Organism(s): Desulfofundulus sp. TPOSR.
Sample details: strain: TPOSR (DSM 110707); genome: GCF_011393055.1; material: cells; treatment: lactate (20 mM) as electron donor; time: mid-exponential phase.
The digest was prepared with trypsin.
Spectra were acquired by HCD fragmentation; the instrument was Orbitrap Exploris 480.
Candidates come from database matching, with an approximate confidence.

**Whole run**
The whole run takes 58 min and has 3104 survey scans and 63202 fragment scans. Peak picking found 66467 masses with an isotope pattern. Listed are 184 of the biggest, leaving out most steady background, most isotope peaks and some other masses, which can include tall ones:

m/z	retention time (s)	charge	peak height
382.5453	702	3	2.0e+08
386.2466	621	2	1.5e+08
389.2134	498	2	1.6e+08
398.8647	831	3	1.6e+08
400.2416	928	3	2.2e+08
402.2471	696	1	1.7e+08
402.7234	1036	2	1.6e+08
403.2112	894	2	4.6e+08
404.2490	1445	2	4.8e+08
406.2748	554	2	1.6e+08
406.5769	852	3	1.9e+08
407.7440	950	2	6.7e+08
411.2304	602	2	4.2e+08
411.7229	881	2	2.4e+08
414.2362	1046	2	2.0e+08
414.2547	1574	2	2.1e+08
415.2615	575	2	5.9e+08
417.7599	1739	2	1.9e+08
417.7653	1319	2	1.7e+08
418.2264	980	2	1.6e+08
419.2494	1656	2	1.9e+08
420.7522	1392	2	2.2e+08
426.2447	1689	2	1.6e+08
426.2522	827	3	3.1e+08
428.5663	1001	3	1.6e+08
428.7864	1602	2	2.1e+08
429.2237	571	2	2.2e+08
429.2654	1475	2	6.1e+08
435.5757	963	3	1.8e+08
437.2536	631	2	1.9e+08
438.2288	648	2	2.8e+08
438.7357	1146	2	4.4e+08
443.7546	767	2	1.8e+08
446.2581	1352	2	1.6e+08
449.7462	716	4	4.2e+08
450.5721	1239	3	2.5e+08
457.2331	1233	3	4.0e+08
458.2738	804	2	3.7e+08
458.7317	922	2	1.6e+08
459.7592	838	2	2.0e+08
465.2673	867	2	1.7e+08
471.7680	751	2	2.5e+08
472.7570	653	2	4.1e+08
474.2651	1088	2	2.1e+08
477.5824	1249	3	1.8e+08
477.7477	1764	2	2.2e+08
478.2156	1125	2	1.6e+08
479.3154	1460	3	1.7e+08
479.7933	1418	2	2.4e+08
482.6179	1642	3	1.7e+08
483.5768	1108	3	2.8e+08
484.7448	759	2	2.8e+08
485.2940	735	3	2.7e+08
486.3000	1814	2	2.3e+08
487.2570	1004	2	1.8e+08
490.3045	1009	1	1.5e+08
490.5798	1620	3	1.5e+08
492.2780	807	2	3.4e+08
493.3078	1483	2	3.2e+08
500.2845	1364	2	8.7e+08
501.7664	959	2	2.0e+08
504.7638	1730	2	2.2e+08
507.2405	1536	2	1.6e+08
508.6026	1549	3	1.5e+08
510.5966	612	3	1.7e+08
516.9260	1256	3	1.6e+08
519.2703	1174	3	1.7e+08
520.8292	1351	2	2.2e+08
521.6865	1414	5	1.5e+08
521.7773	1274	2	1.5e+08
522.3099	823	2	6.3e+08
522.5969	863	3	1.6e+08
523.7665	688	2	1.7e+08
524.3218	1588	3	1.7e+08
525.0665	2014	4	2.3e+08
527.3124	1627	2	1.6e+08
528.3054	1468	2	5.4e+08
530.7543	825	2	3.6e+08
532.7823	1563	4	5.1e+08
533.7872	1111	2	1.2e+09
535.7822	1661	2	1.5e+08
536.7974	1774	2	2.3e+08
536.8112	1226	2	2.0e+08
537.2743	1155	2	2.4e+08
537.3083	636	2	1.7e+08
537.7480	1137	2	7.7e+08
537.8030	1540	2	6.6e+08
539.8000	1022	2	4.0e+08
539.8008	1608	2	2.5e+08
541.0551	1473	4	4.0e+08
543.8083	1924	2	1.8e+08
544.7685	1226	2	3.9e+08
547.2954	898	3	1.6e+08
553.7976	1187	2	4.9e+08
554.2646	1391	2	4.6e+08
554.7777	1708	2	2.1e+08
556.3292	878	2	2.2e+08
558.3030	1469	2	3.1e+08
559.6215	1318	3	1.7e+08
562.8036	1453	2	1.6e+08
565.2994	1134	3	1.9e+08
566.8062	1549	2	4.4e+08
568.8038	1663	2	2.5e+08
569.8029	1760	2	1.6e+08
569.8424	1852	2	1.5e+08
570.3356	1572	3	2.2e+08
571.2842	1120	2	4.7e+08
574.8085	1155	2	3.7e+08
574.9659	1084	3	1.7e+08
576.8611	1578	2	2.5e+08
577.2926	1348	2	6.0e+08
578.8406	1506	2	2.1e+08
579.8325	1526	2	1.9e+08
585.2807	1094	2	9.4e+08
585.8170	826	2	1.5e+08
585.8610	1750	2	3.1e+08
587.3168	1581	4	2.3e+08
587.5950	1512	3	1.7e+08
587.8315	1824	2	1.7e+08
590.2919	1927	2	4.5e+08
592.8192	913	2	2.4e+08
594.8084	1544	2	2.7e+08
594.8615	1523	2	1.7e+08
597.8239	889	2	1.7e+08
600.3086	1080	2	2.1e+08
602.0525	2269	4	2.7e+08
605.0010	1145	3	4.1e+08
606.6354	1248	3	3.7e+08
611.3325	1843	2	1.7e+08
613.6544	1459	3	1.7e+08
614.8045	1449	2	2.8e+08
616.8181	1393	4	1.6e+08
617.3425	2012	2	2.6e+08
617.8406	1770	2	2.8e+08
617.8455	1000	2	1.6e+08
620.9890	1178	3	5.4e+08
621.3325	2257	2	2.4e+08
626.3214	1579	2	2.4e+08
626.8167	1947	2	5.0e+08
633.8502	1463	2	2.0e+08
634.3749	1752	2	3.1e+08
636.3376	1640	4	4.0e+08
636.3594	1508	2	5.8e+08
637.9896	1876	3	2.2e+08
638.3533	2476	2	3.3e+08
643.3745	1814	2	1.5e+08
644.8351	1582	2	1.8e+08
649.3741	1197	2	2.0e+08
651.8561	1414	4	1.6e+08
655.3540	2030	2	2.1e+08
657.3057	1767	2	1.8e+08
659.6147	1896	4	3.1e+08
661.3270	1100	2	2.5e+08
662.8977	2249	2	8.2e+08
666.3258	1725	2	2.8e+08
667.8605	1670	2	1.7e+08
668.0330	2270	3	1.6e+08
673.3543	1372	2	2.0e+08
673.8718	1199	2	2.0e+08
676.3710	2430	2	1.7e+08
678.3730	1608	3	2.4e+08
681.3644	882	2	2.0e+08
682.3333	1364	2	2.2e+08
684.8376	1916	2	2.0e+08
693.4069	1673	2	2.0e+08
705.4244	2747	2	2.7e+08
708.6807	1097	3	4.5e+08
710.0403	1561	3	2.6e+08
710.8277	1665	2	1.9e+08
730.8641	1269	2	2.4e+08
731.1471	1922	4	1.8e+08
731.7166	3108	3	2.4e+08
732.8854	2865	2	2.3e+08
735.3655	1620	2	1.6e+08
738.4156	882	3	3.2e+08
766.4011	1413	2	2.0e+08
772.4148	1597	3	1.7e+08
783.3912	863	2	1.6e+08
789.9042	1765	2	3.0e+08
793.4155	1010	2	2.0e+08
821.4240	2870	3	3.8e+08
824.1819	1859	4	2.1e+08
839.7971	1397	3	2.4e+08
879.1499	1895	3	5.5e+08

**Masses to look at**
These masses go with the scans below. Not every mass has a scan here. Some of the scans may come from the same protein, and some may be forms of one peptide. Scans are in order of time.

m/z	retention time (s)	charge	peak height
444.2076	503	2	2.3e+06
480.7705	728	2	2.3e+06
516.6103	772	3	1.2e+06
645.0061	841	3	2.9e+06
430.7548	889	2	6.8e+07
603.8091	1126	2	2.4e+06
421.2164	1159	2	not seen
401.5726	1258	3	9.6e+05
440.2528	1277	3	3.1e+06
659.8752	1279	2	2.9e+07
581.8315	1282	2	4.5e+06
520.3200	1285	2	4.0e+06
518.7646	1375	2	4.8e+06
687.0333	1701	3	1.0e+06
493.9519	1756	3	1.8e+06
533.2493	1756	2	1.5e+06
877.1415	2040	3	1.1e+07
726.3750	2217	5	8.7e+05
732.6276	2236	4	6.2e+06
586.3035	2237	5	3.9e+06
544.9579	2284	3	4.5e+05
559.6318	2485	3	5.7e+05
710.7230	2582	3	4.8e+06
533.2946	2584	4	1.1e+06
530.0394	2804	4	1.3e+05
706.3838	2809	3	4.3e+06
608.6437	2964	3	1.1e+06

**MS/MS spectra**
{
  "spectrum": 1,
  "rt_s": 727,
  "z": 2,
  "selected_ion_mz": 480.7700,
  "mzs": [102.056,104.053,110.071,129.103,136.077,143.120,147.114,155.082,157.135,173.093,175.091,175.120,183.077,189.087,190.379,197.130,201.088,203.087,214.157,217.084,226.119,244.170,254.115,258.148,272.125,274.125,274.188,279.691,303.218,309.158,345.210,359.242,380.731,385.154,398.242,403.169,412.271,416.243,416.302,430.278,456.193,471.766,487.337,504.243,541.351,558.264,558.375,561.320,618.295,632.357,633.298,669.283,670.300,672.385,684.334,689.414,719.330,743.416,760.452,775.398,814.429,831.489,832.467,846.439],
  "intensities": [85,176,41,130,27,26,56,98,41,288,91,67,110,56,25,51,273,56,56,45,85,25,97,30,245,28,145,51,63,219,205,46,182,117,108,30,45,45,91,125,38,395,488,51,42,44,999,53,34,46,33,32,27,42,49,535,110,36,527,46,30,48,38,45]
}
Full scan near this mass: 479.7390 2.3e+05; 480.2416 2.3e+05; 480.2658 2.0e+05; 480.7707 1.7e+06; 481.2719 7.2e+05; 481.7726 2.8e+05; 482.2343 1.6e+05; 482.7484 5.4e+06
Interpretation: EAAMAAIRK
Confidence in the match: firm
Peak annotations:
m/z 147.114: y1+ +K
m/z 303.218: y2+ +R
m/z 416.302: y3+ +I
m/z 487.337: y4+ +A
m/z 244.170: y4++
m/z 558.375: y5+ +A
m/z 279.691: y5++
m/z 689.414: y6+ +M
m/z 345.210: y6++
m/z 760.452: y7+ +A
m/z 380.731: y7++
m/z 831.489: y8+ +A
m/z 201.088: b2+ +EA
m/z 272.125: b3+ +A
m/z 403.169: b4+ +M
m/z 814.429: b8+
m/z 129.103: y1-H2O+
m/z 541.351: y5-NH3+
m/z 672.385: y6-NH3+
m/z 183.077: b2-H2O+
m/z 254.115: b3-H2O+
m/z 385.154: b4-H2O+
m/z 456.193: b5-H2O+
m/z 102.056: a1+
m/z 173.093: a2+
m/z 471.766: precursor-H2O++
m/z 175.091: int(AM-CO)
m/z 203.087: int(AM)
m/z 274.125: int(AAM)
m/z 412.271: int(AAIR)
m/z 104.053: imm M

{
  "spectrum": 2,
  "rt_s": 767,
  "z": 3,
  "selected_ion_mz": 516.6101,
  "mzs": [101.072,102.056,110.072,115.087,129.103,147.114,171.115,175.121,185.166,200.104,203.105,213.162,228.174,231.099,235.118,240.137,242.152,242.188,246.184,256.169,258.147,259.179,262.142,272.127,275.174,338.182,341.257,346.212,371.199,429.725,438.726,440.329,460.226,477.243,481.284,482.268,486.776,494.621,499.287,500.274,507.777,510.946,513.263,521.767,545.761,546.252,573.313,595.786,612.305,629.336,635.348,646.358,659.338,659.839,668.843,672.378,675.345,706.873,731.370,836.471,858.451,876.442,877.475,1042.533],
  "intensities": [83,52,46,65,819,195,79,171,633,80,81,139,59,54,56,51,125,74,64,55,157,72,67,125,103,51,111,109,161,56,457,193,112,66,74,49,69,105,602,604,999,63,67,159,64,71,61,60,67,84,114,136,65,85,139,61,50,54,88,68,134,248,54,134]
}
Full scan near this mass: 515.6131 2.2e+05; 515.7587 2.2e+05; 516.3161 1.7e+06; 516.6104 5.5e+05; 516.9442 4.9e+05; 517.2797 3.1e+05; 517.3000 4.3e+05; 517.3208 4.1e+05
Interpretation: no peptide assigned

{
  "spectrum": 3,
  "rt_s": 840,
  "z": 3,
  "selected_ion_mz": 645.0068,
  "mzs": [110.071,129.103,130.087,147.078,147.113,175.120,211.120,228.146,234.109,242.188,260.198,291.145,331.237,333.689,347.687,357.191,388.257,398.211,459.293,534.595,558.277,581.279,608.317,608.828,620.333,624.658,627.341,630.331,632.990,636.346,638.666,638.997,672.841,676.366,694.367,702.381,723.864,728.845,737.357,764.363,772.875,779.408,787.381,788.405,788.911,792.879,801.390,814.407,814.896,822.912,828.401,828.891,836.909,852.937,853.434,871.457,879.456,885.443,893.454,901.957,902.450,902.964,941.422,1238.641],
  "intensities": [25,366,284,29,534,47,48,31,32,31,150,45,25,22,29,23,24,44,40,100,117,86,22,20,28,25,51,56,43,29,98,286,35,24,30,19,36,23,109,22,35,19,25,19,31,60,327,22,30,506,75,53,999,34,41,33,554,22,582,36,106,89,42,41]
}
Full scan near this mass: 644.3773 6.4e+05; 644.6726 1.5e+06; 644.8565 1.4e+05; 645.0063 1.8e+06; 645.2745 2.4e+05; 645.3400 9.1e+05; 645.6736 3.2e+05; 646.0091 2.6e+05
Interpretation: ARESHLTYTREEAGALK with an M+1 precursor
Confidence in the match: firm
Peak annotations:
m/z 147.113: y1+ +K
m/z 260.198: y2+ +L
m/z 331.237: y3+ +A
m/z 388.257: y4+ +G
m/z 459.293: y5+ +A
m/z 1238.641: y11+
m/z 676.366: y12++ +L
m/z 788.405: y14++ +SH
m/z 852.937: y15++ +E
m/z 228.146: b2+ +AR
m/z 357.191: b3+ +E
m/z 581.279: b5+ +SH
m/z 291.145: b5++
m/z 694.367: b6+ +L
m/z 347.687: b6++
m/z 398.211: b7++ +T
m/z 608.317: b10++ +YTR
m/z 672.841: b11++ +E
m/z 737.357: b12++ +E
m/z 772.875: b13++ +A
m/z 801.390: b14++ +G
m/z 836.909: b15++ +A
m/z 893.454: b16++ +L
m/z 129.103: y1-H2O+
m/z 130.087: y1-NH3+
m/z 242.188: y2-H2O+
m/z 779.408: y14-H2O++
m/z 211.120: b2-NH3+
m/z 728.845: b12-NH3++
m/z 764.363: b13-NH3++
m/z 792.879: b14-NH3++
m/z 828.401: b15-NH3++
m/z 638.666: precursor-H2O+++
m/z 638.997: precursor-NH3+++
m/z 110.071: imm H
m/z 788.911: y14++ M+1
m/z 853.434: y15++ M+1

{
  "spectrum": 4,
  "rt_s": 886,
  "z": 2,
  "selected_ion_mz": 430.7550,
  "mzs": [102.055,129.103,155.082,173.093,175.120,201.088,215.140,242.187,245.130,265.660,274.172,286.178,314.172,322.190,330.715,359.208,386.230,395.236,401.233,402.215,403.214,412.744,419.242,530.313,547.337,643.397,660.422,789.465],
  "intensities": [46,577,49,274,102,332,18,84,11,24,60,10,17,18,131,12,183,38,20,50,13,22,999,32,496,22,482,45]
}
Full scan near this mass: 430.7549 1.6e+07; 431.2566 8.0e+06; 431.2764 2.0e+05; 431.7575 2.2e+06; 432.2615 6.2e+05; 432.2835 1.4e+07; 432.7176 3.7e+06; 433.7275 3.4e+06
Interpretation: AEIKPFR
Confidence in the match: firm
Peak annotations:
m/z 175.120: y1+ +R
m/z 322.190: y2+ +F
m/z 419.242: y3+ +P
m/z 547.337: y4+ +K
m/z 274.172: y4++
m/z 660.422: y5+ +I
m/z 330.715: y5++
m/z 789.465: y6+ +E
m/z 395.236: y6++
m/z 201.088: b2+ +AE
m/z 314.172: b3+ +I
m/z 401.233: y3-H2O+
m/z 402.215: y3-NH3+
m/z 530.313: y4-NH3+
m/z 265.660: y4-NH3++
m/z 643.397: y5-NH3+
m/z 386.230: y6-H2O++
m/z 173.093: a2+
m/z 286.178: a3+
m/z 242.187: int(IK)
m/z 245.130: int(PF)
m/z 102.055: imm E

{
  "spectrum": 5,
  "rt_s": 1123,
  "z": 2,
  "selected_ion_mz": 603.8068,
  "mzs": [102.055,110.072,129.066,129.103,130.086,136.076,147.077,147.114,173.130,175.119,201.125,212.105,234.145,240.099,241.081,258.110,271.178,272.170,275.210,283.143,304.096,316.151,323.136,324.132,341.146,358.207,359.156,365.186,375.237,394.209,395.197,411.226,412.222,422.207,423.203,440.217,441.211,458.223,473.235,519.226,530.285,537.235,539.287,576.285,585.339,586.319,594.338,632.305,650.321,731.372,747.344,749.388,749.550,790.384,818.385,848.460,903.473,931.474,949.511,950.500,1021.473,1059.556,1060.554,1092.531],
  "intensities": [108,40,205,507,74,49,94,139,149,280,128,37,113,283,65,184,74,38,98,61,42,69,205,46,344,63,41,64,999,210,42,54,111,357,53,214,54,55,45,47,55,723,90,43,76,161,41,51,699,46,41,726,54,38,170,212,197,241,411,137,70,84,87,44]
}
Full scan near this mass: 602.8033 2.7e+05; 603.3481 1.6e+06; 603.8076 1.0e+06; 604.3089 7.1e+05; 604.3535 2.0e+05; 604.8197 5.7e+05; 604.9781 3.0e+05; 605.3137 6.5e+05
Interpretation: EQTVVIN[Deamidated]GMSK
Confidence in the match: firm
Peak annotations:
m/z 147.114: y1+ +K
m/z 234.145: y2+ +S
m/z 365.186: y3+ +M
m/z 422.207: y4+ +G
m/z 537.235: y5+ +N[Deamidated]
m/z 650.321: y6+ +I
m/z 749.388: y7+ +V
m/z 848.460: y8+ +V
m/z 949.511: y9+ +T
m/z 539.287: y10++ +Q
m/z 258.110: b2+ +EQ
m/z 359.156: b3+ +T
m/z 458.223: b4+ +V
m/z 129.103: y1-H2O+
m/z 130.086: y1-NH3+
m/z 519.226: y5-H2O+
m/z 632.305: y6-H2O+
m/z 731.372: y7-H2O+
m/z 1059.556: y10-H2O+
m/z 1060.554: y10-NH3+
m/z 530.285: y10-H2O++
m/z 240.099: b2-H2O+
m/z 241.081: b2-NH3+
m/z 341.146: b3-H2O+
m/z 440.217: b4-H2O+
m/z 102.055: a1+
m/z 173.130: int(TV-CO)
m/z 201.125: int(TV)
m/z 304.096: int(N[Deamidated]GM)

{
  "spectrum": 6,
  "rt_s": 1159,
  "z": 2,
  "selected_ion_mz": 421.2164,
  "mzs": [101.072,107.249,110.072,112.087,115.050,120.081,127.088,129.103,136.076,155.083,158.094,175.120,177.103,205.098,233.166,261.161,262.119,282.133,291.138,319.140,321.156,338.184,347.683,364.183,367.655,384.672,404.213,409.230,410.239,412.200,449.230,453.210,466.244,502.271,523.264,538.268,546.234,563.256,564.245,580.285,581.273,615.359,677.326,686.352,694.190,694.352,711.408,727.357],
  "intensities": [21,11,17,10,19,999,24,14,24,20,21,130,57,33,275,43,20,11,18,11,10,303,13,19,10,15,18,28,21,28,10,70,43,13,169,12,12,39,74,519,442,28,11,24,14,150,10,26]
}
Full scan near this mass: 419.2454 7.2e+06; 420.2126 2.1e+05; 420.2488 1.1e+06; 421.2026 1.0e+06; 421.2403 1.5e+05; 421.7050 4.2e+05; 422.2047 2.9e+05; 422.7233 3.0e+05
Interpretation: FLFDGSR
Confidence in the match: tentative
Peak annotations:
m/z 175.120: y1+ +R
m/z 581.273: y5+
m/z 291.138: y5++
m/z 694.352: y6+ +L
m/z 347.683: y6++
m/z 261.161: b2+ +FL
m/z 523.264: b4+ +FD
m/z 580.285: b5+ +G
m/z 158.094: y1-NH3+
m/z 563.256: y5-H2O+
m/z 564.245: y5-NH3+
m/z 282.133: y5-H2O++
m/z 677.326: y6-NH3+
m/z 233.166: a2+
m/z 112.087: imm R-NH3
m/z 120.081: imm F

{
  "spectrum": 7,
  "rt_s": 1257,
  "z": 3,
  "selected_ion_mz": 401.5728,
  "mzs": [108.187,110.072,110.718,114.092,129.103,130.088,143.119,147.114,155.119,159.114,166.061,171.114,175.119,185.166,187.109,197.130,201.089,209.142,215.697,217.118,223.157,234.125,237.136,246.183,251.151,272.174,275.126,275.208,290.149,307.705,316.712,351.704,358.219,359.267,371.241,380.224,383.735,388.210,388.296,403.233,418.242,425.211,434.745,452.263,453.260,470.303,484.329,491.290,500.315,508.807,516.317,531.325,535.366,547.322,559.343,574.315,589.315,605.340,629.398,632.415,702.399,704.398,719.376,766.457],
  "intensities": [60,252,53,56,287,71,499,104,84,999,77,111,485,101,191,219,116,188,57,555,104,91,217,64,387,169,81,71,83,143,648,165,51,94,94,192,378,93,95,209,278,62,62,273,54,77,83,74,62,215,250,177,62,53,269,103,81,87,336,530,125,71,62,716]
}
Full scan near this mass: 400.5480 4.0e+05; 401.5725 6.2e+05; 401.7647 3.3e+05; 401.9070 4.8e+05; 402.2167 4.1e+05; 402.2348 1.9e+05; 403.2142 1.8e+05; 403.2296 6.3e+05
Interpretation: SVLHHLILDR
Confidence in the match: firm
Peak annotations:
m/z 175.119: y1+ +R
m/z 290.149: y2+ +D
m/z 403.233: y3+ +L
m/z 516.317: y4+ +I
m/z 629.398: y5+ +L
m/z 766.457: y6+ +H
m/z 383.735: y6++
m/z 452.263: y7++ +H
m/z 508.807: y8++ +L
m/z 187.109: b2+ +SV
m/z 574.315: b5+ +LHH
m/z 159.114: a2+
m/z 388.210: int(LHH)
m/z 110.072: imm H

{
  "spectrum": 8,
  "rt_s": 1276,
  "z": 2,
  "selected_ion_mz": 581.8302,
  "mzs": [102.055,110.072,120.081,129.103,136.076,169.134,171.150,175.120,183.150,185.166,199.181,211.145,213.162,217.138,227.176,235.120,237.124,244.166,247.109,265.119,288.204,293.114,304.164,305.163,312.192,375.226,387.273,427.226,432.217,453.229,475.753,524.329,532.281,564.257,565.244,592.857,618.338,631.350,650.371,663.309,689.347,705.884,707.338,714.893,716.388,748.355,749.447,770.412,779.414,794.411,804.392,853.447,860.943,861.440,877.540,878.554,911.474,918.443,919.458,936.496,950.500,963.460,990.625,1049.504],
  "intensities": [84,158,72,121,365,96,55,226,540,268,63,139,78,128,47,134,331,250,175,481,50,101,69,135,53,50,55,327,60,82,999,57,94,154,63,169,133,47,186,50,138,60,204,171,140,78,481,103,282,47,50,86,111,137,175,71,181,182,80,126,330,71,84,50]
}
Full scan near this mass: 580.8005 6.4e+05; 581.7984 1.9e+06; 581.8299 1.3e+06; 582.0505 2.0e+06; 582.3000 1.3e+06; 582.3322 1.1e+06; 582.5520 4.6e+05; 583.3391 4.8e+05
Interpretation: VLPHEETLPK
Confidence in the match: tentative
Peak annotations:
m/z 244.166: y2+ +PK
m/z 716.388: y6+
m/z 853.447: y7+ +H
m/z 427.226: y7++
m/z 950.500: y8+ +P
m/z 475.753: y8++
m/z 213.162: b2+ +VL
m/z 129.103: y1-H2O+
m/z 185.166: a2+
m/z 312.192: int(TLP)
m/z 707.338: int(PHEETL)
m/z 102.055: imm E
m/z 110.072: imm H

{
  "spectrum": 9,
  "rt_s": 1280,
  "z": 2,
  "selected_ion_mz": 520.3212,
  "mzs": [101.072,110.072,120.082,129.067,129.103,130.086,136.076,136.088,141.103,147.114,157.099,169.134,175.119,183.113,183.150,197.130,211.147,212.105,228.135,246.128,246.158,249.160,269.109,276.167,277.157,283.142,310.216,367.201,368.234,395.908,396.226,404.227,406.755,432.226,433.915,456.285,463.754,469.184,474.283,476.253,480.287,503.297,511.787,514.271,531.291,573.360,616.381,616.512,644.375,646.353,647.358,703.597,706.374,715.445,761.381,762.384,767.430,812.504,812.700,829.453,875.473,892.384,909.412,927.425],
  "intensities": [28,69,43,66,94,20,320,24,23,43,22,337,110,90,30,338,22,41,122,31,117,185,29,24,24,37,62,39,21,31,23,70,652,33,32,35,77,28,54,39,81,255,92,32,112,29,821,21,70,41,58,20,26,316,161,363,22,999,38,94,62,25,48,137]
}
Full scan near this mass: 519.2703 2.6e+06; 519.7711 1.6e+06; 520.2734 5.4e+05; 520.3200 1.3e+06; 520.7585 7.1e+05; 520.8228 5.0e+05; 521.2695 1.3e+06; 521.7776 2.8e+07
Interpretation: GAVPVIVQTR
Confidence in the match: firm
Peak annotations:
m/z 175.119: y1+ +R
m/z 276.167: y2+ +T
m/z 404.227: y3+ +Q
m/z 503.297: y4+ +V
m/z 616.381: y5+ +I
m/z 715.445: y6+ +V
m/z 812.504: y7+ +P
m/z 406.755: y7++
m/z 456.285: y8++ +V
m/z 129.067: b2+ +GA
m/z 228.135: b3+ +V
m/z 101.072: a2+
m/z 169.134: int(VP-CO)
m/z 197.130: int(VP)
m/z 310.216: int(PVI)

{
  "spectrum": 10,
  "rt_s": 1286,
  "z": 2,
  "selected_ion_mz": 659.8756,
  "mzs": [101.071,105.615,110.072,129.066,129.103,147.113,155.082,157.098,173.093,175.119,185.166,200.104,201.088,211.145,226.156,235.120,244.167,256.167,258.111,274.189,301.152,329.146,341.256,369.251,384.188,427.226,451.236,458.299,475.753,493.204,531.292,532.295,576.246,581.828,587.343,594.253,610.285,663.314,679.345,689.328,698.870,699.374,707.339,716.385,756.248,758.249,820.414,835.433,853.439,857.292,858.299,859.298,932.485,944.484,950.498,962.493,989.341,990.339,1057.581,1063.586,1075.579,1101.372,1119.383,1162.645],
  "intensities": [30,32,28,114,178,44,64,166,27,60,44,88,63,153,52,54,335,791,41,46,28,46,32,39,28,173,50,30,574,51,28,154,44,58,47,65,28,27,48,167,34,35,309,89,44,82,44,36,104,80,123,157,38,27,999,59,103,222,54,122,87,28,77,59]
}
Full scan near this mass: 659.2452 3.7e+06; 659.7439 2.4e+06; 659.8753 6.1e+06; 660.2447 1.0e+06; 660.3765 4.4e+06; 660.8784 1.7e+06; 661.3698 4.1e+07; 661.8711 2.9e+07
Interpretation: GVVLPHEETLPK
Confidence in the match: firm
Peak annotations:
m/z 147.113: y1+ +K
m/z 244.167: y2+ +P
m/z 458.299: y4+ +TL
m/z 587.343: y5+ +E
m/z 716.385: y6+ +E
m/z 853.439: y7+ +H
m/z 427.226: y7++
m/z 950.498: y8+ +P
m/z 475.753: y8++
m/z 1063.586: y9+ +L
m/z 532.295: y9++
m/z 1162.645: y10+ +V
m/z 581.828: y10++
m/z 157.098: b2+ +GV
m/z 256.167: b3+ +V
m/z 369.251: b4+ +L
m/z 962.493: b9+
m/z 1075.579: b10+ +L
m/z 226.156: y2-H2O+
m/z 835.433: y7-H2O+
m/z 932.485: y8-H2O+
m/z 944.484: b9-H2O+
m/z 1057.581: b10-H2O+
m/z 129.103: a2+
m/z 341.256: a4+
m/z 211.145: int(LP)
m/z 235.120: int(PH)
m/z 493.204: int(PHEE)
m/z 594.253: int(PHEET)
m/z 707.339: int(PHEETL)
m/z 110.072: imm H

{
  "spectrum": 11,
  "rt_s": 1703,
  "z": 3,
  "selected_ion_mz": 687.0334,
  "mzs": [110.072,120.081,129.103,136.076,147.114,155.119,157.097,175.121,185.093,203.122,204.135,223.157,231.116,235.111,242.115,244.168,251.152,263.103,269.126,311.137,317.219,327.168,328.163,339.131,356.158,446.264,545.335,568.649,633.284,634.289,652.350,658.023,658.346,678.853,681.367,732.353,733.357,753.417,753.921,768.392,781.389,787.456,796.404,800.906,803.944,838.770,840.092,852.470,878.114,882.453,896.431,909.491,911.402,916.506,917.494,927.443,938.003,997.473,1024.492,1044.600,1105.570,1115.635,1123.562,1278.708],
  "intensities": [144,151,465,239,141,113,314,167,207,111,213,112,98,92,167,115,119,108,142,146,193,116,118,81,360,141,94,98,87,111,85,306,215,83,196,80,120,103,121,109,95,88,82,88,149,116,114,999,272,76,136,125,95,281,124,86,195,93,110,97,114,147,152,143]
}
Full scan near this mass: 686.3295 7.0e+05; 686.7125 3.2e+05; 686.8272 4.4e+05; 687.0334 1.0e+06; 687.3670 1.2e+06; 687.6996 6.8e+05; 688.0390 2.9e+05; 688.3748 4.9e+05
Interpretation: SPGNPTGAVYAKEELVELGK
Confidence in the match: firm
Peak annotations:
m/z 147.114: y1+ +K
m/z 204.135: y2+ +G
m/z 317.219: y3+ +L
m/z 446.264: y4+ +E
m/z 545.335: y5+ +V
m/z 787.456: y7+ +EL
m/z 916.506: y8+ +E
m/z 1044.600: y9+ +K
m/z 1115.635: y10+ +A
m/z 1278.708: y11+ +Y
m/z 753.417: y14++ +GAV
m/z 803.944: y15++ +T
m/z 852.470: y16++ +P
m/z 909.491: y17++ +N
m/z 938.003: y18++ +G
m/z 658.023: y19+++ +P
m/z 185.093: b2+ +SP
m/z 242.115: b3+ +G
m/z 356.158: b4+ +N
m/z 781.389: b9+
m/z 129.103: y1-H2O+
m/z 339.131: b4-NH3+
m/z 997.473: b11-H2O+
m/z 157.097: a2+
m/z 328.163: a4+
m/z 235.111: int(YA)
m/z 269.126: int(PGN)
m/z 327.168: int(PTGA)
m/z 136.076: imm Y
m/z 753.921: y14++ M+1

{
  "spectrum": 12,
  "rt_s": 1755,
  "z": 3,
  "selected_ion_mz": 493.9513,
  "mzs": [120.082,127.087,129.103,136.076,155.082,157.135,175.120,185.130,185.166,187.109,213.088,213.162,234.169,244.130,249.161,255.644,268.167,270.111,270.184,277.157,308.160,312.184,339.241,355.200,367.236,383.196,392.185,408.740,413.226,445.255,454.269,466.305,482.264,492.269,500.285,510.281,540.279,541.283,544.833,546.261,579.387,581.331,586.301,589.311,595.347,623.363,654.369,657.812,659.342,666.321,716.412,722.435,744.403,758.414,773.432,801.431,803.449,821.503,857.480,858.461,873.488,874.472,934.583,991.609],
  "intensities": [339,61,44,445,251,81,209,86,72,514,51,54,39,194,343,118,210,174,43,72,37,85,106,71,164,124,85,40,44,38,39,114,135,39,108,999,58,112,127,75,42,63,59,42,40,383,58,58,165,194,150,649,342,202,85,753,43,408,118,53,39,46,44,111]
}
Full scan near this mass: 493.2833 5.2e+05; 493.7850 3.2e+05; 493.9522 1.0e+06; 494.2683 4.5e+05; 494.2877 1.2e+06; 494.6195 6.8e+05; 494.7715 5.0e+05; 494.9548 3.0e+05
Interpretation: LYDPGLVVLPTHR
Confidence in the match: firm
Peak annotations:
m/z 175.120: y1+ +R
m/z 312.184: y2+ +H
m/z 413.226: y3+ +T
m/z 510.281: y4+ +P
m/z 255.644: y4++
m/z 623.363: y5+ +L
m/z 722.435: y6+ +V
m/z 821.503: y7+ +V
m/z 934.583: y8+ +L
m/z 991.609: y9+ +G
m/z 544.833: y10++ +P
m/z 277.157: b2+ +LY
m/z 392.185: b3+ +D
m/z 546.261: b5+ +PG
m/z 659.342: b6+ +L
m/z 758.414: b7+ +V
m/z 857.480: b8+ +V
m/z 492.269: y4-H2O+
m/z 249.161: a2+
m/z 127.087: int(PG-CO)
m/z 155.082: int(PG)
m/z 185.166: int(LV-CO)
m/z 213.088: int(DP)
m/z 213.162: int(LV)
m/z 268.167: int(PGL)
m/z 270.111: int(DPG)
m/z 270.184: int(GLV)
m/z 367.236: int(PGLV)
m/z 383.196: int(DPGL)
m/z 466.305: int(PGLVV)
m/z 579.387: int(PGLVVL)
m/z 136.076: imm Y

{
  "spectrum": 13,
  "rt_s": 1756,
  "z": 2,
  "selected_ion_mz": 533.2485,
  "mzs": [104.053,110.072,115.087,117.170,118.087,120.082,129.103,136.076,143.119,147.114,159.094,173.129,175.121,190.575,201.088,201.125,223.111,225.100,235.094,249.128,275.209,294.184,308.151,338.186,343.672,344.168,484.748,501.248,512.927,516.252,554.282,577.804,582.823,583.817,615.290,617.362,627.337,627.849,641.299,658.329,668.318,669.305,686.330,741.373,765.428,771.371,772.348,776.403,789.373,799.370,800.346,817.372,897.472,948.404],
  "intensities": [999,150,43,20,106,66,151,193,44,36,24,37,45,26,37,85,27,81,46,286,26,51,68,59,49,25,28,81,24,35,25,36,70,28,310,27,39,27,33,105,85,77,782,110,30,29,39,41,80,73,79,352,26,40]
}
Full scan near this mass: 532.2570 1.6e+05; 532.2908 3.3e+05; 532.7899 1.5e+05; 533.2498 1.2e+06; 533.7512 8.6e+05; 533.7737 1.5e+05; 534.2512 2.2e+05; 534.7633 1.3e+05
Interpretation: HSLYNAMMV
Confidence in the match: firm
Peak annotations:
m/z 118.087: y1+ +V
m/z 249.128: y2+ +M
m/z 225.100: b2+ +HS
m/z 338.186: b3+ +L
m/z 501.248: b4+ +Y
m/z 615.290: b5+ +N
m/z 308.151: b5++
m/z 686.330: b6+ +A
m/z 343.672: b6++
m/z 817.372: b7+ +M
m/z 948.404: b8+ +M
m/z 668.318: b6-H2O+
m/z 669.305: b6-NH3+
m/z 799.370: b7-H2O+
m/z 800.346: b7-NH3+
m/z 789.373: a7+
m/z 173.129: int(SL-CO)
m/z 201.125: int(SL)
m/z 104.053: imm M
m/z 110.072: imm H
m/z 136.076: imm Y

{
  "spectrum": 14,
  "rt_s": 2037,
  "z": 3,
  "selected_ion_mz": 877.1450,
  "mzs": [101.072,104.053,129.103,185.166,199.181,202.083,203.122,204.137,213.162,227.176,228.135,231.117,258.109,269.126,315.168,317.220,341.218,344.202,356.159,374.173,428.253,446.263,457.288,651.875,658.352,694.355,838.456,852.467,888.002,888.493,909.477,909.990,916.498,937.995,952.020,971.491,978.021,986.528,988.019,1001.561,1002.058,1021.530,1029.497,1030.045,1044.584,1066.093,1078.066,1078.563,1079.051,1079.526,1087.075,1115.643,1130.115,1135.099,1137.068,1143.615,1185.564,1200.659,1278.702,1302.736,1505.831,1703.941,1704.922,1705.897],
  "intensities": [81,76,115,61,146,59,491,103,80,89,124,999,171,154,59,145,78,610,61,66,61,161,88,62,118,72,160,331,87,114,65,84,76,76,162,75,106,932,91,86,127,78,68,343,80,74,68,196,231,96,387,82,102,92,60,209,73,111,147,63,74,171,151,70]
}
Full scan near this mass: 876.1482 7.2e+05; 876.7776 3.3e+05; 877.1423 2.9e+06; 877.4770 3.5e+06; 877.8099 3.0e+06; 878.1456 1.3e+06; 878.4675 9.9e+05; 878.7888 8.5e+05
Compared with scan 11, the neutral mass is about 570.33 Da heavier. Shared peaks include that scan's y4+, y8+, y9+, y10+, y11+, y16++, y17++ and y18++.
Interpretation: MVILNSPGNPTGAVYAKEELVELGK
Confidence in the match: good
Peak annotations:
m/z 204.137: y2+ +GK
m/z 317.220: y3+ +L
m/z 446.263: y4+ +E
m/z 916.498: y8+
m/z 1044.584: y9+ +K
m/z 1115.643: y10+ +A
m/z 1278.702: y11+ +Y
m/z 1505.831: y14+ +GAV
m/z 1703.941: y16+ +PT
m/z 852.467: y16++
m/z 909.477: y17++ +N
m/z 937.995: y18++ +G
m/z 986.528: y19++ +P
m/z 1030.045: y20++ +S
m/z 1087.075: y21++ +N
m/z 1143.615: y22++ +L
m/z 231.117: b2+ +MV
m/z 344.202: b3+ +I
m/z 457.288: b4+ +L
m/z 658.352: b6+ +NS
m/z 129.103: y1-H2O+
m/z 428.253: y4-H2O+
m/z 978.021: y19-NH3++
m/z 1021.530: y20-NH3++
m/z 1078.066: y21-H2O++
m/z 1078.563: y21-NH3++
m/z 1135.099: y22-NH3++
m/z 203.122: a2+
m/z 185.166: int(VI-CO)
m/z 199.181: int(IL-CO)
m/z 202.083: int(NS)
m/z 213.162: int(VI)
m/z 227.176: int(IL)
m/z 228.135: int(LN)
m/z 269.126: int(PGN)
m/z 315.168: int(LNS)
m/z 341.218: int(ILN)
m/z 356.159: int(NSPG)
m/z 104.053: imm M

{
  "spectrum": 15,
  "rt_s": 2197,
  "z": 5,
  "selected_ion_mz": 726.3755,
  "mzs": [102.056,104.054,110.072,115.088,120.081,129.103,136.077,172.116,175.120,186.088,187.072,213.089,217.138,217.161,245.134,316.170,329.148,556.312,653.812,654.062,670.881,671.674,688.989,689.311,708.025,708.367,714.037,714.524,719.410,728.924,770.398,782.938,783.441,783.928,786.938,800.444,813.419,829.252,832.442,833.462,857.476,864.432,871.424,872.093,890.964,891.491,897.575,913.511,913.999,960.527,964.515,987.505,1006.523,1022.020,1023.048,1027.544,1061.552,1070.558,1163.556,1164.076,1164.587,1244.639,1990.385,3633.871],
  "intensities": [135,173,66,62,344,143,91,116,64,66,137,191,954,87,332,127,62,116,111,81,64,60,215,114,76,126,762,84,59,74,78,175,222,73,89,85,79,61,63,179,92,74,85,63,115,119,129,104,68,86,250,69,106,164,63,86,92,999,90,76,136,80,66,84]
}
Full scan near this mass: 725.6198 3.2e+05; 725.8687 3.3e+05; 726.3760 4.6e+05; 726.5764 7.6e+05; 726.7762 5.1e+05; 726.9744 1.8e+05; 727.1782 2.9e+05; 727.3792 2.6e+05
Interpretation: MIAAGEKVINFGAGEPDFDTPEHIKEAAMAAIRK
Confidence in the match: good
Peak annotations:
m/z 960.527: y9+
m/z 782.938: y14++
m/z 833.462: y15++ +T
m/z 890.964: y16++ +D
m/z 964.515: y17++ +F
m/z 1022.020: y18++ +D
m/z 1070.558: y19++ +P
m/z 714.037: y19+++
m/z 1163.556: y21++ +GE
m/z 245.134: b2+ +MI
m/z 316.170: b3+ +A
m/z 800.444: b8+
m/z 913.511: b9+ +I
m/z 1027.544: b10+ +N
m/z 129.103: y1-H2O+
m/z 1061.552: y19-H2O++
m/z 217.138: a2+
m/z 186.088: int(GAG)
m/z 187.072: int(GE)
m/z 213.089: int(PD)
m/z 329.148: int(AAGE)
m/z 102.056: imm E
m/z 104.054: imm M
m/z 110.072: imm H
m/z 120.081: imm F
m/z 783.441: y14++ M+1

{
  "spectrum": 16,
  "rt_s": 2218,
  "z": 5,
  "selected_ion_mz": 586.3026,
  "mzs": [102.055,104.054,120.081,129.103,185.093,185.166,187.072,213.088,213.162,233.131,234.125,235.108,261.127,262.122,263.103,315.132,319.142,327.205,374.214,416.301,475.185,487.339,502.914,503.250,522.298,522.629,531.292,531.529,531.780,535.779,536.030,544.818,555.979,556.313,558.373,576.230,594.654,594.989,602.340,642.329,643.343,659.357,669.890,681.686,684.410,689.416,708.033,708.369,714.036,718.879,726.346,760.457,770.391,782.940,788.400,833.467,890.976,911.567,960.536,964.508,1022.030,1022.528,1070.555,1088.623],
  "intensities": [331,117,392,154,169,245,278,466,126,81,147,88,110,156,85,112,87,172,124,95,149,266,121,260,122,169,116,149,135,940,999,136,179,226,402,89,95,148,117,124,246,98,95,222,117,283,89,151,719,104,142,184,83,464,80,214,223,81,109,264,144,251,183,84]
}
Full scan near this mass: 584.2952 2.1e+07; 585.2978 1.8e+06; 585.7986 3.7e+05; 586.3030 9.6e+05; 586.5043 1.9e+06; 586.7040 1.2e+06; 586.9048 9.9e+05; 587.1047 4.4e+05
Relative to scan 15, the neutral mass is about 700.36 Da lighter. Recurring here: that scan's y9+, y14++, y15++, y16++, y17++, y18++, y19++ and y19+++.
Interpretation: VINFGAGEPDFDTPEHIKEAAMAAIRK
Confidence in the match: firm
Peak annotations:
m/z 416.301: y3+ +IRK
m/z 487.339: y4+ +A
m/z 558.373: y5+ +A
m/z 689.416: y6+ +M
m/z 760.457: y7+ +A
m/z 960.536: y9+ +EA
m/z 1088.623: y10+ +K
m/z 544.818: y10++
m/z 669.890: y12++ +HI
m/z 782.940: y14++ +PE
m/z 522.298: y14+++
m/z 833.467: y15++ +T
m/z 555.979: y15+++
m/z 890.976: y16++ +D
m/z 964.508: y17++ +F
m/z 643.343: y17+++
m/z 1022.030: y18++ +D
m/z 681.686: y18+++
m/z 1070.555: y19++ +P
m/z 714.036: y19+++
m/z 213.162: b2+ +VI
m/z 327.205: b3+ +N
m/z 531.292: b5+ +FG
m/z 602.340: b6+ +A
m/z 659.357: b7+ +G
m/z 788.400: b8+ +E
m/z 129.103: y1-H2O+
m/z 642.329: b7-NH3+
m/z 770.391: b8-H2O+
m/z 185.166: a2+
m/z 185.093: int(PD-CO)
m/z 187.072: int(GE)
m/z 213.088: int(PD)
m/z 234.125: int(NF-CO)
m/z 235.108: int(DF-CO)
m/z 262.122: int(NF)
m/z 263.103: int(DF)
m/z 315.132: int(GAGE)
m/z 319.142: int(NFG)
m/z 475.185: int(PDFD)
m/z 576.230: int(PDFDT)
m/z 102.055: imm E
m/z 104.054: imm M
m/z 120.081: imm F
m/z 522.629: y14+++ M+1
m/z 556.313: y15+++ M+1
m/z 1022.528: y18++ M+1

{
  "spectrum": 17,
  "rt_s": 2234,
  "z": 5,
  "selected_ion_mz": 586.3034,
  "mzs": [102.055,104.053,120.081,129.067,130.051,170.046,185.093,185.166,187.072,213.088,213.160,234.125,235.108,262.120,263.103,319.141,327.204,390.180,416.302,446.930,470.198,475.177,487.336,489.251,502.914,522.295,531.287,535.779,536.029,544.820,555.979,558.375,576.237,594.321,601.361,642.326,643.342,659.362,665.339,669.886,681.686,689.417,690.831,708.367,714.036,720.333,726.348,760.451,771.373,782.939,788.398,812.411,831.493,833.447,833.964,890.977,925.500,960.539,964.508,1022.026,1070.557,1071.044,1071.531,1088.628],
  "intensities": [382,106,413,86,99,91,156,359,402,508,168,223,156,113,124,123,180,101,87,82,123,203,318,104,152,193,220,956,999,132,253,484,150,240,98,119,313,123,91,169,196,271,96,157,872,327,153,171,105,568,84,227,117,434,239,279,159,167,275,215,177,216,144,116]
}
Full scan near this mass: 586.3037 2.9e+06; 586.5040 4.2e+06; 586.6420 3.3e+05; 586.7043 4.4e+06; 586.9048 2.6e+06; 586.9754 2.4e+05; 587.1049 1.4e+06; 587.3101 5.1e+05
The same precursor as scan 16 and at about the same time. Shared peaks include that scan's y15+++, y16++, y17++, y17+++, y18++, y18+++, y19++ and y19+++.
Interpretation: VINFGAGEPDFDTPEHIKEAAMAAIRK
Confidence in the match: firm
Peak annotations:
m/z 416.302: y3+ +IRK
m/z 487.336: y4+ +A
m/z 558.375: y5+ +A
m/z 689.417: y6+ +M
m/z 760.451: y7+ +A
m/z 831.493: y8+ +A
m/z 960.539: y9+ +E
m/z 1088.628: y10+ +K
m/z 544.820: y10++
m/z 601.361: y11++ +I
m/z 669.886: y12++ +H
m/z 446.930: y12+++
m/z 782.939: y14++ +PE
m/z 522.295: y14+++
m/z 555.979: y15+++ +T
m/z 890.977: y16++ +D
m/z 594.321: y16+++
m/z 964.508: y17++ +F
m/z 643.342: y17+++
m/z 1022.026: y18++ +D
m/z 681.686: y18+++
m/z 1070.557: y19++ +P
m/z 714.036: y19+++
m/z 213.160: b2+ +VI
m/z 327.204: b3+ +N
m/z 531.287: b5+ +FG
m/z 659.362: b7+ +AG
m/z 788.398: b8+ +E
m/z 642.326: b7-NH3+
m/z 771.373: b8-NH3+
m/z 185.166: a2+
m/z 129.067: int(GA)
m/z 185.093: int(PD-CO)
m/z 187.072: int(GE)
m/z 213.088: int(PD)
m/z 234.125: int(NF-CO)
m/z 235.108: int(DF-CO)
m/z 262.120: int(NF)
m/z 263.103: int(DF)
m/z 319.141: int(NFG)
m/z 390.180: int(NFGA)
m/z 576.237: int(PDFDT)
m/z 102.055: imm E
m/z 104.053: imm M
m/z 120.081: imm F

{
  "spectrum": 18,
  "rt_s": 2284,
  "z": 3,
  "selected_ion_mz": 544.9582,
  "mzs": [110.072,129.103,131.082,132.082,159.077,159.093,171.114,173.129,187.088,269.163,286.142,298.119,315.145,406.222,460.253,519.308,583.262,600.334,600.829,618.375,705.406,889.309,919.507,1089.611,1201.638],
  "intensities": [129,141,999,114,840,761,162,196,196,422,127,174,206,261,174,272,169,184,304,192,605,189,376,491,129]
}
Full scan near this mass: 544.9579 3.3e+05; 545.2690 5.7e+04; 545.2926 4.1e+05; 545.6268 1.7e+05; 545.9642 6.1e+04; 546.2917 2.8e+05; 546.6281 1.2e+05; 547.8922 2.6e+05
Interpretation: SAAWQGLDVSVLHHL
Confidence in the match: firm
Peak annotations:
m/z 269.163: y2+ +HL
m/z 406.222: y3+ +H
m/z 519.308: y4+ +L
m/z 618.375: y5+ +V
m/z 705.406: y6+ +S
m/z 919.507: y8+ +DV
m/z 460.253: y8++
m/z 1089.611: y10+ +GL
m/z 159.077: b2+ +SA
m/z 600.334: y11-H2O++
m/z 600.829: y11-NH3++
m/z 583.262: b6-H2O+
m/z 131.082: a2+
m/z 171.114: int(GL)
m/z 286.142: int(GLD)
m/z 315.145: int(WQ)
m/z 110.072: imm H
m/z 159.093: imm W

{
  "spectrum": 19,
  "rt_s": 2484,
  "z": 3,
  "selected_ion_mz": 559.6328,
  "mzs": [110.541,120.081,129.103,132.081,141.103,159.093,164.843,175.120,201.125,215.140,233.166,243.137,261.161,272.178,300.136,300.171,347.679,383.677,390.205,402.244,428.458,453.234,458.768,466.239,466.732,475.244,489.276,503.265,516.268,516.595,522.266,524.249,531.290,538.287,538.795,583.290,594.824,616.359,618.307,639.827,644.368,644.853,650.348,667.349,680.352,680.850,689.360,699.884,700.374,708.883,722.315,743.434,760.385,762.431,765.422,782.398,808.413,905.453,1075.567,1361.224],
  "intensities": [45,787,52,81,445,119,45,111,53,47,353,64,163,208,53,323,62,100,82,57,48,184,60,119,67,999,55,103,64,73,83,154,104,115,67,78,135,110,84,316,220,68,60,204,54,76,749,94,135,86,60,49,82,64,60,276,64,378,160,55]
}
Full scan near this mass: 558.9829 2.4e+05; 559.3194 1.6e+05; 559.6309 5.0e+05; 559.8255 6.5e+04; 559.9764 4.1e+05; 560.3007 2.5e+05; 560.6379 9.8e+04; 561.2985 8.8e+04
Interpretation: LWVITDPAVIEQVR with a potassium ion in place of a proton (+37.956 Da); the site is not settled
Confidence in the match: good
Peak annotations:
m/z 175.120: y1+ +R
m/z 402.244: y3+ +QV
m/z 531.290: y4+ +E
m/z 644.368: y5+ +I
m/z 743.434: y6+ +V
m/z 583.290: y10++
m/z 639.827: y11++ +I
m/z 689.360: y12++ +V
m/z 782.398: y13++ +W
m/z 300.171: b2+ +LW
m/z 524.249: y9-NH3++
m/z 680.352: y12-H2O++
m/z 680.850: y12-NH3++
m/z 272.178: a2+
m/z 159.093: imm W

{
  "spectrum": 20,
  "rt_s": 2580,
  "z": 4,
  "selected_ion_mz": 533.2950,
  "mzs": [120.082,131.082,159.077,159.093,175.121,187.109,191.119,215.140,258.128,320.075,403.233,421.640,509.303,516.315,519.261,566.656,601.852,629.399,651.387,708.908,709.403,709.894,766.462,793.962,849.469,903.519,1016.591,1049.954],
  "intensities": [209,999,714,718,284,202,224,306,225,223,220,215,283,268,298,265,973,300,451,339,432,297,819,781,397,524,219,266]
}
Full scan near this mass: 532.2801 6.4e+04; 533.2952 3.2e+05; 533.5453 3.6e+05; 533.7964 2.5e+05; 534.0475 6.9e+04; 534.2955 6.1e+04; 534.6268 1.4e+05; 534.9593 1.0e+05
Compared with scan 18, the neutral mass is about 497.30 Da heavier. Recurring here: that scan's b2+. Moved by the same mass, divided by the ion's charge: that scan's y2+ to 766.462 (y6+ here), y3+ to 903.519 (y7+ here), y4+ to 1016.591 (y8+ here), y8++ to 708.908 (y12++ here).
Interpretation: SAAWQGLDVSVLHHLILDR
Confidence in the match: firm
Peak annotations:
m/z 175.121: y1+ +R
m/z 403.233: y3+ +LD
m/z 516.315: y4+ +I
m/z 629.399: y5+ +L
m/z 766.462: y6+ +H
m/z 903.519: y7+ +H
m/z 1016.591: y8+ +L
m/z 601.852: y10++ +SV
m/z 651.387: y11++ +V
m/z 708.908: y12++ +D
m/z 793.962: y14++ +GL
m/z 159.077: b2+ +SA
m/z 849.469: y15-NH3++
m/z 131.082: a2+
m/z 187.109: int(VS)
m/z 159.093: imm W

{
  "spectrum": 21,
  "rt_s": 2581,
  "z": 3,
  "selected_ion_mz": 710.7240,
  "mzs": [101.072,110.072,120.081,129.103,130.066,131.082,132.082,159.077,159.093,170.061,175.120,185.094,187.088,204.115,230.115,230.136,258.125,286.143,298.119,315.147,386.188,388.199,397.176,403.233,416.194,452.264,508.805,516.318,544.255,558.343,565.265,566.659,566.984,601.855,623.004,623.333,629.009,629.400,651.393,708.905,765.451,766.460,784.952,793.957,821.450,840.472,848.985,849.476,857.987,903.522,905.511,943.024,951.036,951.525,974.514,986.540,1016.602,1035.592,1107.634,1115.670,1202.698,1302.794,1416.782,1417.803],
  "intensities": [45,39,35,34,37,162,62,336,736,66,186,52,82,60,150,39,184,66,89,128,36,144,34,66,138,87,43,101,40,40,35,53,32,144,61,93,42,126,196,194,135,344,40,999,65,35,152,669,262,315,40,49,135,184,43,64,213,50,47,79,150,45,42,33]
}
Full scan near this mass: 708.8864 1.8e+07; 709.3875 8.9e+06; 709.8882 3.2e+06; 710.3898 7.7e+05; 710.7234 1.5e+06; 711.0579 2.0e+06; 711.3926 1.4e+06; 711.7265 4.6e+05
The same neutral mass as scan 20, at another charge and at about the same time. Shared peaks include scan 20's y5+, y6+, y7+, y8+, y10++, y11++, y12++ and y14++.
Interpretation: SAAWQGLDVSVLHHLILDR
Confidence in the match: firm
Peak annotations:
m/z 175.120: y1+ +R
m/z 403.233: y3+ +LD
m/z 516.318: y4+ +I
m/z 629.400: y5+ +L
m/z 766.460: y6+ +H
m/z 903.522: y7+ +H
m/z 452.264: y7++
m/z 1016.602: y8+ +L
m/z 508.805: y8++
m/z 1115.670: y9+ +V
m/z 558.343: y9++
m/z 1202.698: y10+ +S
m/z 601.855: y10++
m/z 651.393: y11++ +V
m/z 1416.782: y12+ +D
m/z 708.905: y12++
m/z 765.451: y13++ +L
m/z 793.957: y14++ +G
m/z 857.987: y15++ +Q
m/z 951.036: y16++ +W
m/z 986.540: y17++ +A
m/z 159.077: b2+ +SA
m/z 230.115: b3+ +A
m/z 416.194: b4+ +W
m/z 544.255: b5+ +Q
m/z 784.952: y14-H2O++
m/z 848.985: y15-H2O++
m/z 849.476: y15-NH3++
m/z 131.082: a2+
m/z 388.199: a4+
m/z 258.125: int(AW)
m/z 286.143: int(GLD)
m/z 315.147: int(WQ)
m/z 101.072: imm Q
m/z 110.072: imm H
m/z 159.093: imm W

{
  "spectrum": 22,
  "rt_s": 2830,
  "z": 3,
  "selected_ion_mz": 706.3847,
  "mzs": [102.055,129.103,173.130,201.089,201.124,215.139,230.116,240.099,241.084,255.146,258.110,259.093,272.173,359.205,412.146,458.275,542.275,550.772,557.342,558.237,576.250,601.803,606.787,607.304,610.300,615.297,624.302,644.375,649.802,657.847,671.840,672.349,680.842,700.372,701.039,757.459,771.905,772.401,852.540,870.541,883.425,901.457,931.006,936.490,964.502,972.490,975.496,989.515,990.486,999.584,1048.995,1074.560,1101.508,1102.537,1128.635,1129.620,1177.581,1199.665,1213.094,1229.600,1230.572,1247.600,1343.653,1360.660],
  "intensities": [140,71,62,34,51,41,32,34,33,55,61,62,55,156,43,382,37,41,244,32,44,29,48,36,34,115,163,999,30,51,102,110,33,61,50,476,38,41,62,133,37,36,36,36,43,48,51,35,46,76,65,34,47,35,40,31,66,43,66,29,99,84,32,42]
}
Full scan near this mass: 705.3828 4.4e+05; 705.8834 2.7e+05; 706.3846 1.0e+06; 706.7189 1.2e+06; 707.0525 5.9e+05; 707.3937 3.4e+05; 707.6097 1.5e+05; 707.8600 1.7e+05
Interpretation: QENGFKLTAEELLSVVSPR
Confidence in the match: firm
Peak annotations:
m/z 272.173: y2+ +PR
m/z 359.205: y3+ +S
m/z 458.275: y4+ +V
m/z 557.342: y5+ +V
m/z 644.375: y6+ +S
m/z 757.459: y7+ +L
m/z 870.541: y8+ +L
m/z 999.584: y9+ +E
m/z 1128.635: y10+ +E
m/z 1199.665: y11+ +A
m/z 258.110: b2+ +QE
m/z 576.250: b5+ +NGF
m/z 989.515: b9+
m/z 1247.600: b11+ +EE
m/z 624.302: b11++
m/z 1360.660: b12+ +L
m/z 680.842: b12++
m/z 255.146: y2-NH3+
m/z 852.540: y8-H2O+
m/z 240.099: b2-H2O+
m/z 241.084: b2-NH3+
m/z 412.146: b4-NH3+
m/z 558.237: b5-H2O+
m/z 901.457: b8-NH3+
m/z 972.490: b9-NH3+
m/z 550.772: b10-H2O++
m/z 1229.600: b11-H2O+
m/z 1230.572: b11-NH3+
m/z 615.297: b11-H2O++
m/z 1343.653: b12-NH3+
m/z 671.840: b12-H2O++
m/z 771.905: b14-H2O++
m/z 230.116: a2+
m/z 700.372: precursor-H2O+++
m/z 173.130: int(LS-CO)
m/z 201.089: int(AE)
m/z 201.124: int(LS)
m/z 215.139: int(LT)
m/z 259.093: int(EE)
m/z 102.055: imm E
m/z 772.401: b14-H2O++ M+1

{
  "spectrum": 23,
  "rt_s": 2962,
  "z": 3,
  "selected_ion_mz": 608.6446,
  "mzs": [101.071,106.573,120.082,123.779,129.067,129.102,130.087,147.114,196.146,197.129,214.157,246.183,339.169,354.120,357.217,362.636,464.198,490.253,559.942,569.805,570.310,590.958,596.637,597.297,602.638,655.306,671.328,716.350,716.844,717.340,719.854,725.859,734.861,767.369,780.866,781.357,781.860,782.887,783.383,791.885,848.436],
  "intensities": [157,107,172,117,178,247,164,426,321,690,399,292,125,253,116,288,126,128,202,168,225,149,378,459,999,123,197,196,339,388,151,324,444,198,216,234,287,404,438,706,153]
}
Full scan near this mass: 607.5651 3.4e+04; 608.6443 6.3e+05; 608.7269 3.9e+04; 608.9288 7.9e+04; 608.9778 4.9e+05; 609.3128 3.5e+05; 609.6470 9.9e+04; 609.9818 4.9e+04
Interpretation: QINGASDLASLLLDEVK, carrying a calcium ion in place of two protons (+37.947 Da) at an undetermined site
Confidence in the match: tentative
Peak annotations:
m/z 147.114: y1+ +K
m/z 246.183: y2+ +V
m/z 490.253: y4+ +DE
m/z 734.861: y14++
m/z 791.885: y15++ +N
m/z 848.436: y16++ +I
m/z 129.102: y1-H2O+
m/z 130.087: y1-NH3+
m/z 357.217: y3-H2O+
m/z 725.859: y14-H2O++
m/z 782.887: y15-H2O++
m/z 783.383: y15-NH3++
m/z 339.169: b3-NH3+
m/z 101.071: a1+
m/z 214.157: a2+
m/z 602.638: precursor-H2O+++
m/z 129.067: int(GA)

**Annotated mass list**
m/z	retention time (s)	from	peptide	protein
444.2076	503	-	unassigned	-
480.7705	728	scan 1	EAAMAAIRK	Aminotransferase (A0A1M6BQT0)
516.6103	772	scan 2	unassigned	-
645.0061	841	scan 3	ARESHLTYTREEAGALK with an M+1 precursor	Uncharacterized conserved protein, DUF1015 family (A0A1M6IWM8)
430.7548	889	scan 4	AEIKPFR	Uncharacterized conserved protein, DUF1015 family (A0A1M6IWM8)
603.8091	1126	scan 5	EQTVVIN[Deamidated]GMSK	Aminotransferase (A0A1M6BQT0)
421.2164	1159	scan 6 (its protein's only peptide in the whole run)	FLFDGSR (uncertain)	ATP-binding cassette domain-containing protein (A0A6N7ISI0), if the peptide is right (rests on one peptide)
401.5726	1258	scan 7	SVLHHLILDR	Uncharacterized conserved protein, DUF1015 family (A0A1M6IWM8)
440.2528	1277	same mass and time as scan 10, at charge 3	GVVLPHEETLPK	Uncharacterized conserved protein, DUF1015 family (A0A1M6IWM8)
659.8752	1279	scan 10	GVVLPHEETLPK	Uncharacterized conserved protein, DUF1015 family (A0A1M6IWM8)
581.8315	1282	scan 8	VLPHEETLPK (uncertain)	Uncharacterized conserved protein, DUF1015 family (A0A1M6IWM8), if the peptide is right
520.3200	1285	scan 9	GAVPVIVQTR	Aminotransferase (A0A1M6BQT0)
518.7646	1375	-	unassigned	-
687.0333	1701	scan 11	SPGNPTGAVYAKEELVELGK	Aminotransferase (A0A1M6BQT0)
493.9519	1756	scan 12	LYDPGLVVLPTHR	Uncharacterized conserved protein, DUF1015 family (A0A1M6IWM8)
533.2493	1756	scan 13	HSLYNAMMV	Aminotransferase (A0A1M6BQT0)
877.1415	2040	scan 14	MVILNSPGNPTGAVYAKEELVELGK	Aminotransferase (A0A1M6BQT0)
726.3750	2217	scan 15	MIAAGEKVINFGAGEPDFDTPEHIKEAAMAAIRK	Aminotransferase (A0A1M6BQT0)
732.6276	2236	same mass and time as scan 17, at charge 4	VINFGAGEPDFDTPEHIKEAAMAAIRK	Aminotransferase (A0A1M6BQT0)
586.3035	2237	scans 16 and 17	VINFGAGEPDFDTPEHIKEAAMAAIRK	Aminotransferase (A0A1M6BQT0)
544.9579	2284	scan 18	SAAWQGLDVSVLHHL	Uncharacterized conserved protein, DUF1015 family (A0A1M6IWM8)
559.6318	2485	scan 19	LWVITDPAVIEQVR with a potassium ion in place of a proton (+37.956 Da) (unlocalised)	Uncharacterized conserved protein, DUF1015 family (A0A1M6IWM8)
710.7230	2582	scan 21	SAAWQGLDVSVLHHLILDR	Uncharacterized conserved protein, DUF1015 family (A0A1M6IWM8)
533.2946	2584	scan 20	SAAWQGLDVSVLHHLILDR	Uncharacterized conserved protein, DUF1015 family (A0A1M6IWM8)
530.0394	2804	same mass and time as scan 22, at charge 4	QENGFKLTAEELLSVVSPR	Aminotransferase (A0A1M6BQT0)
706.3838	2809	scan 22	QENGFKLTAEELLSVVSPR	Aminotransferase (A0A1M6BQT0)
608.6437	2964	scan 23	QINGASDLASLLLDEVK plus a calcium ion in place of two protons (+37.947 Da), site not determined (only a guess)	Aminotransferase (A0A1M6BQT0), if the peptide is right

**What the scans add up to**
- Scans 1, 5, 9, 11, 13, 14, 15, 16, 17 and 22: 9 peptides of Aminotransferase (SAMN02745219_00479, A0A1M6BQT0, Desulfofundulus thermosubterraneus). These scans cover residues 25-58, 101-109, 135-163, 166-190 and 227-237 of its 397 residues. Scan 23 may belong here too.
- Scans 3, 4, 7, 10, 12, 18, 19, 20 and 21: 8 peptides of Uncharacterized conserved protein, DUF1015 family (SAMN02745219_02445, A0A1M6IWM8, Desulfofundulus thermosubterraneus). These scans cover residues 2-8, 120-131, 187-200, 250-262, 356-374 and 384-400 of its 452 residues. Scan 8 may belong here too.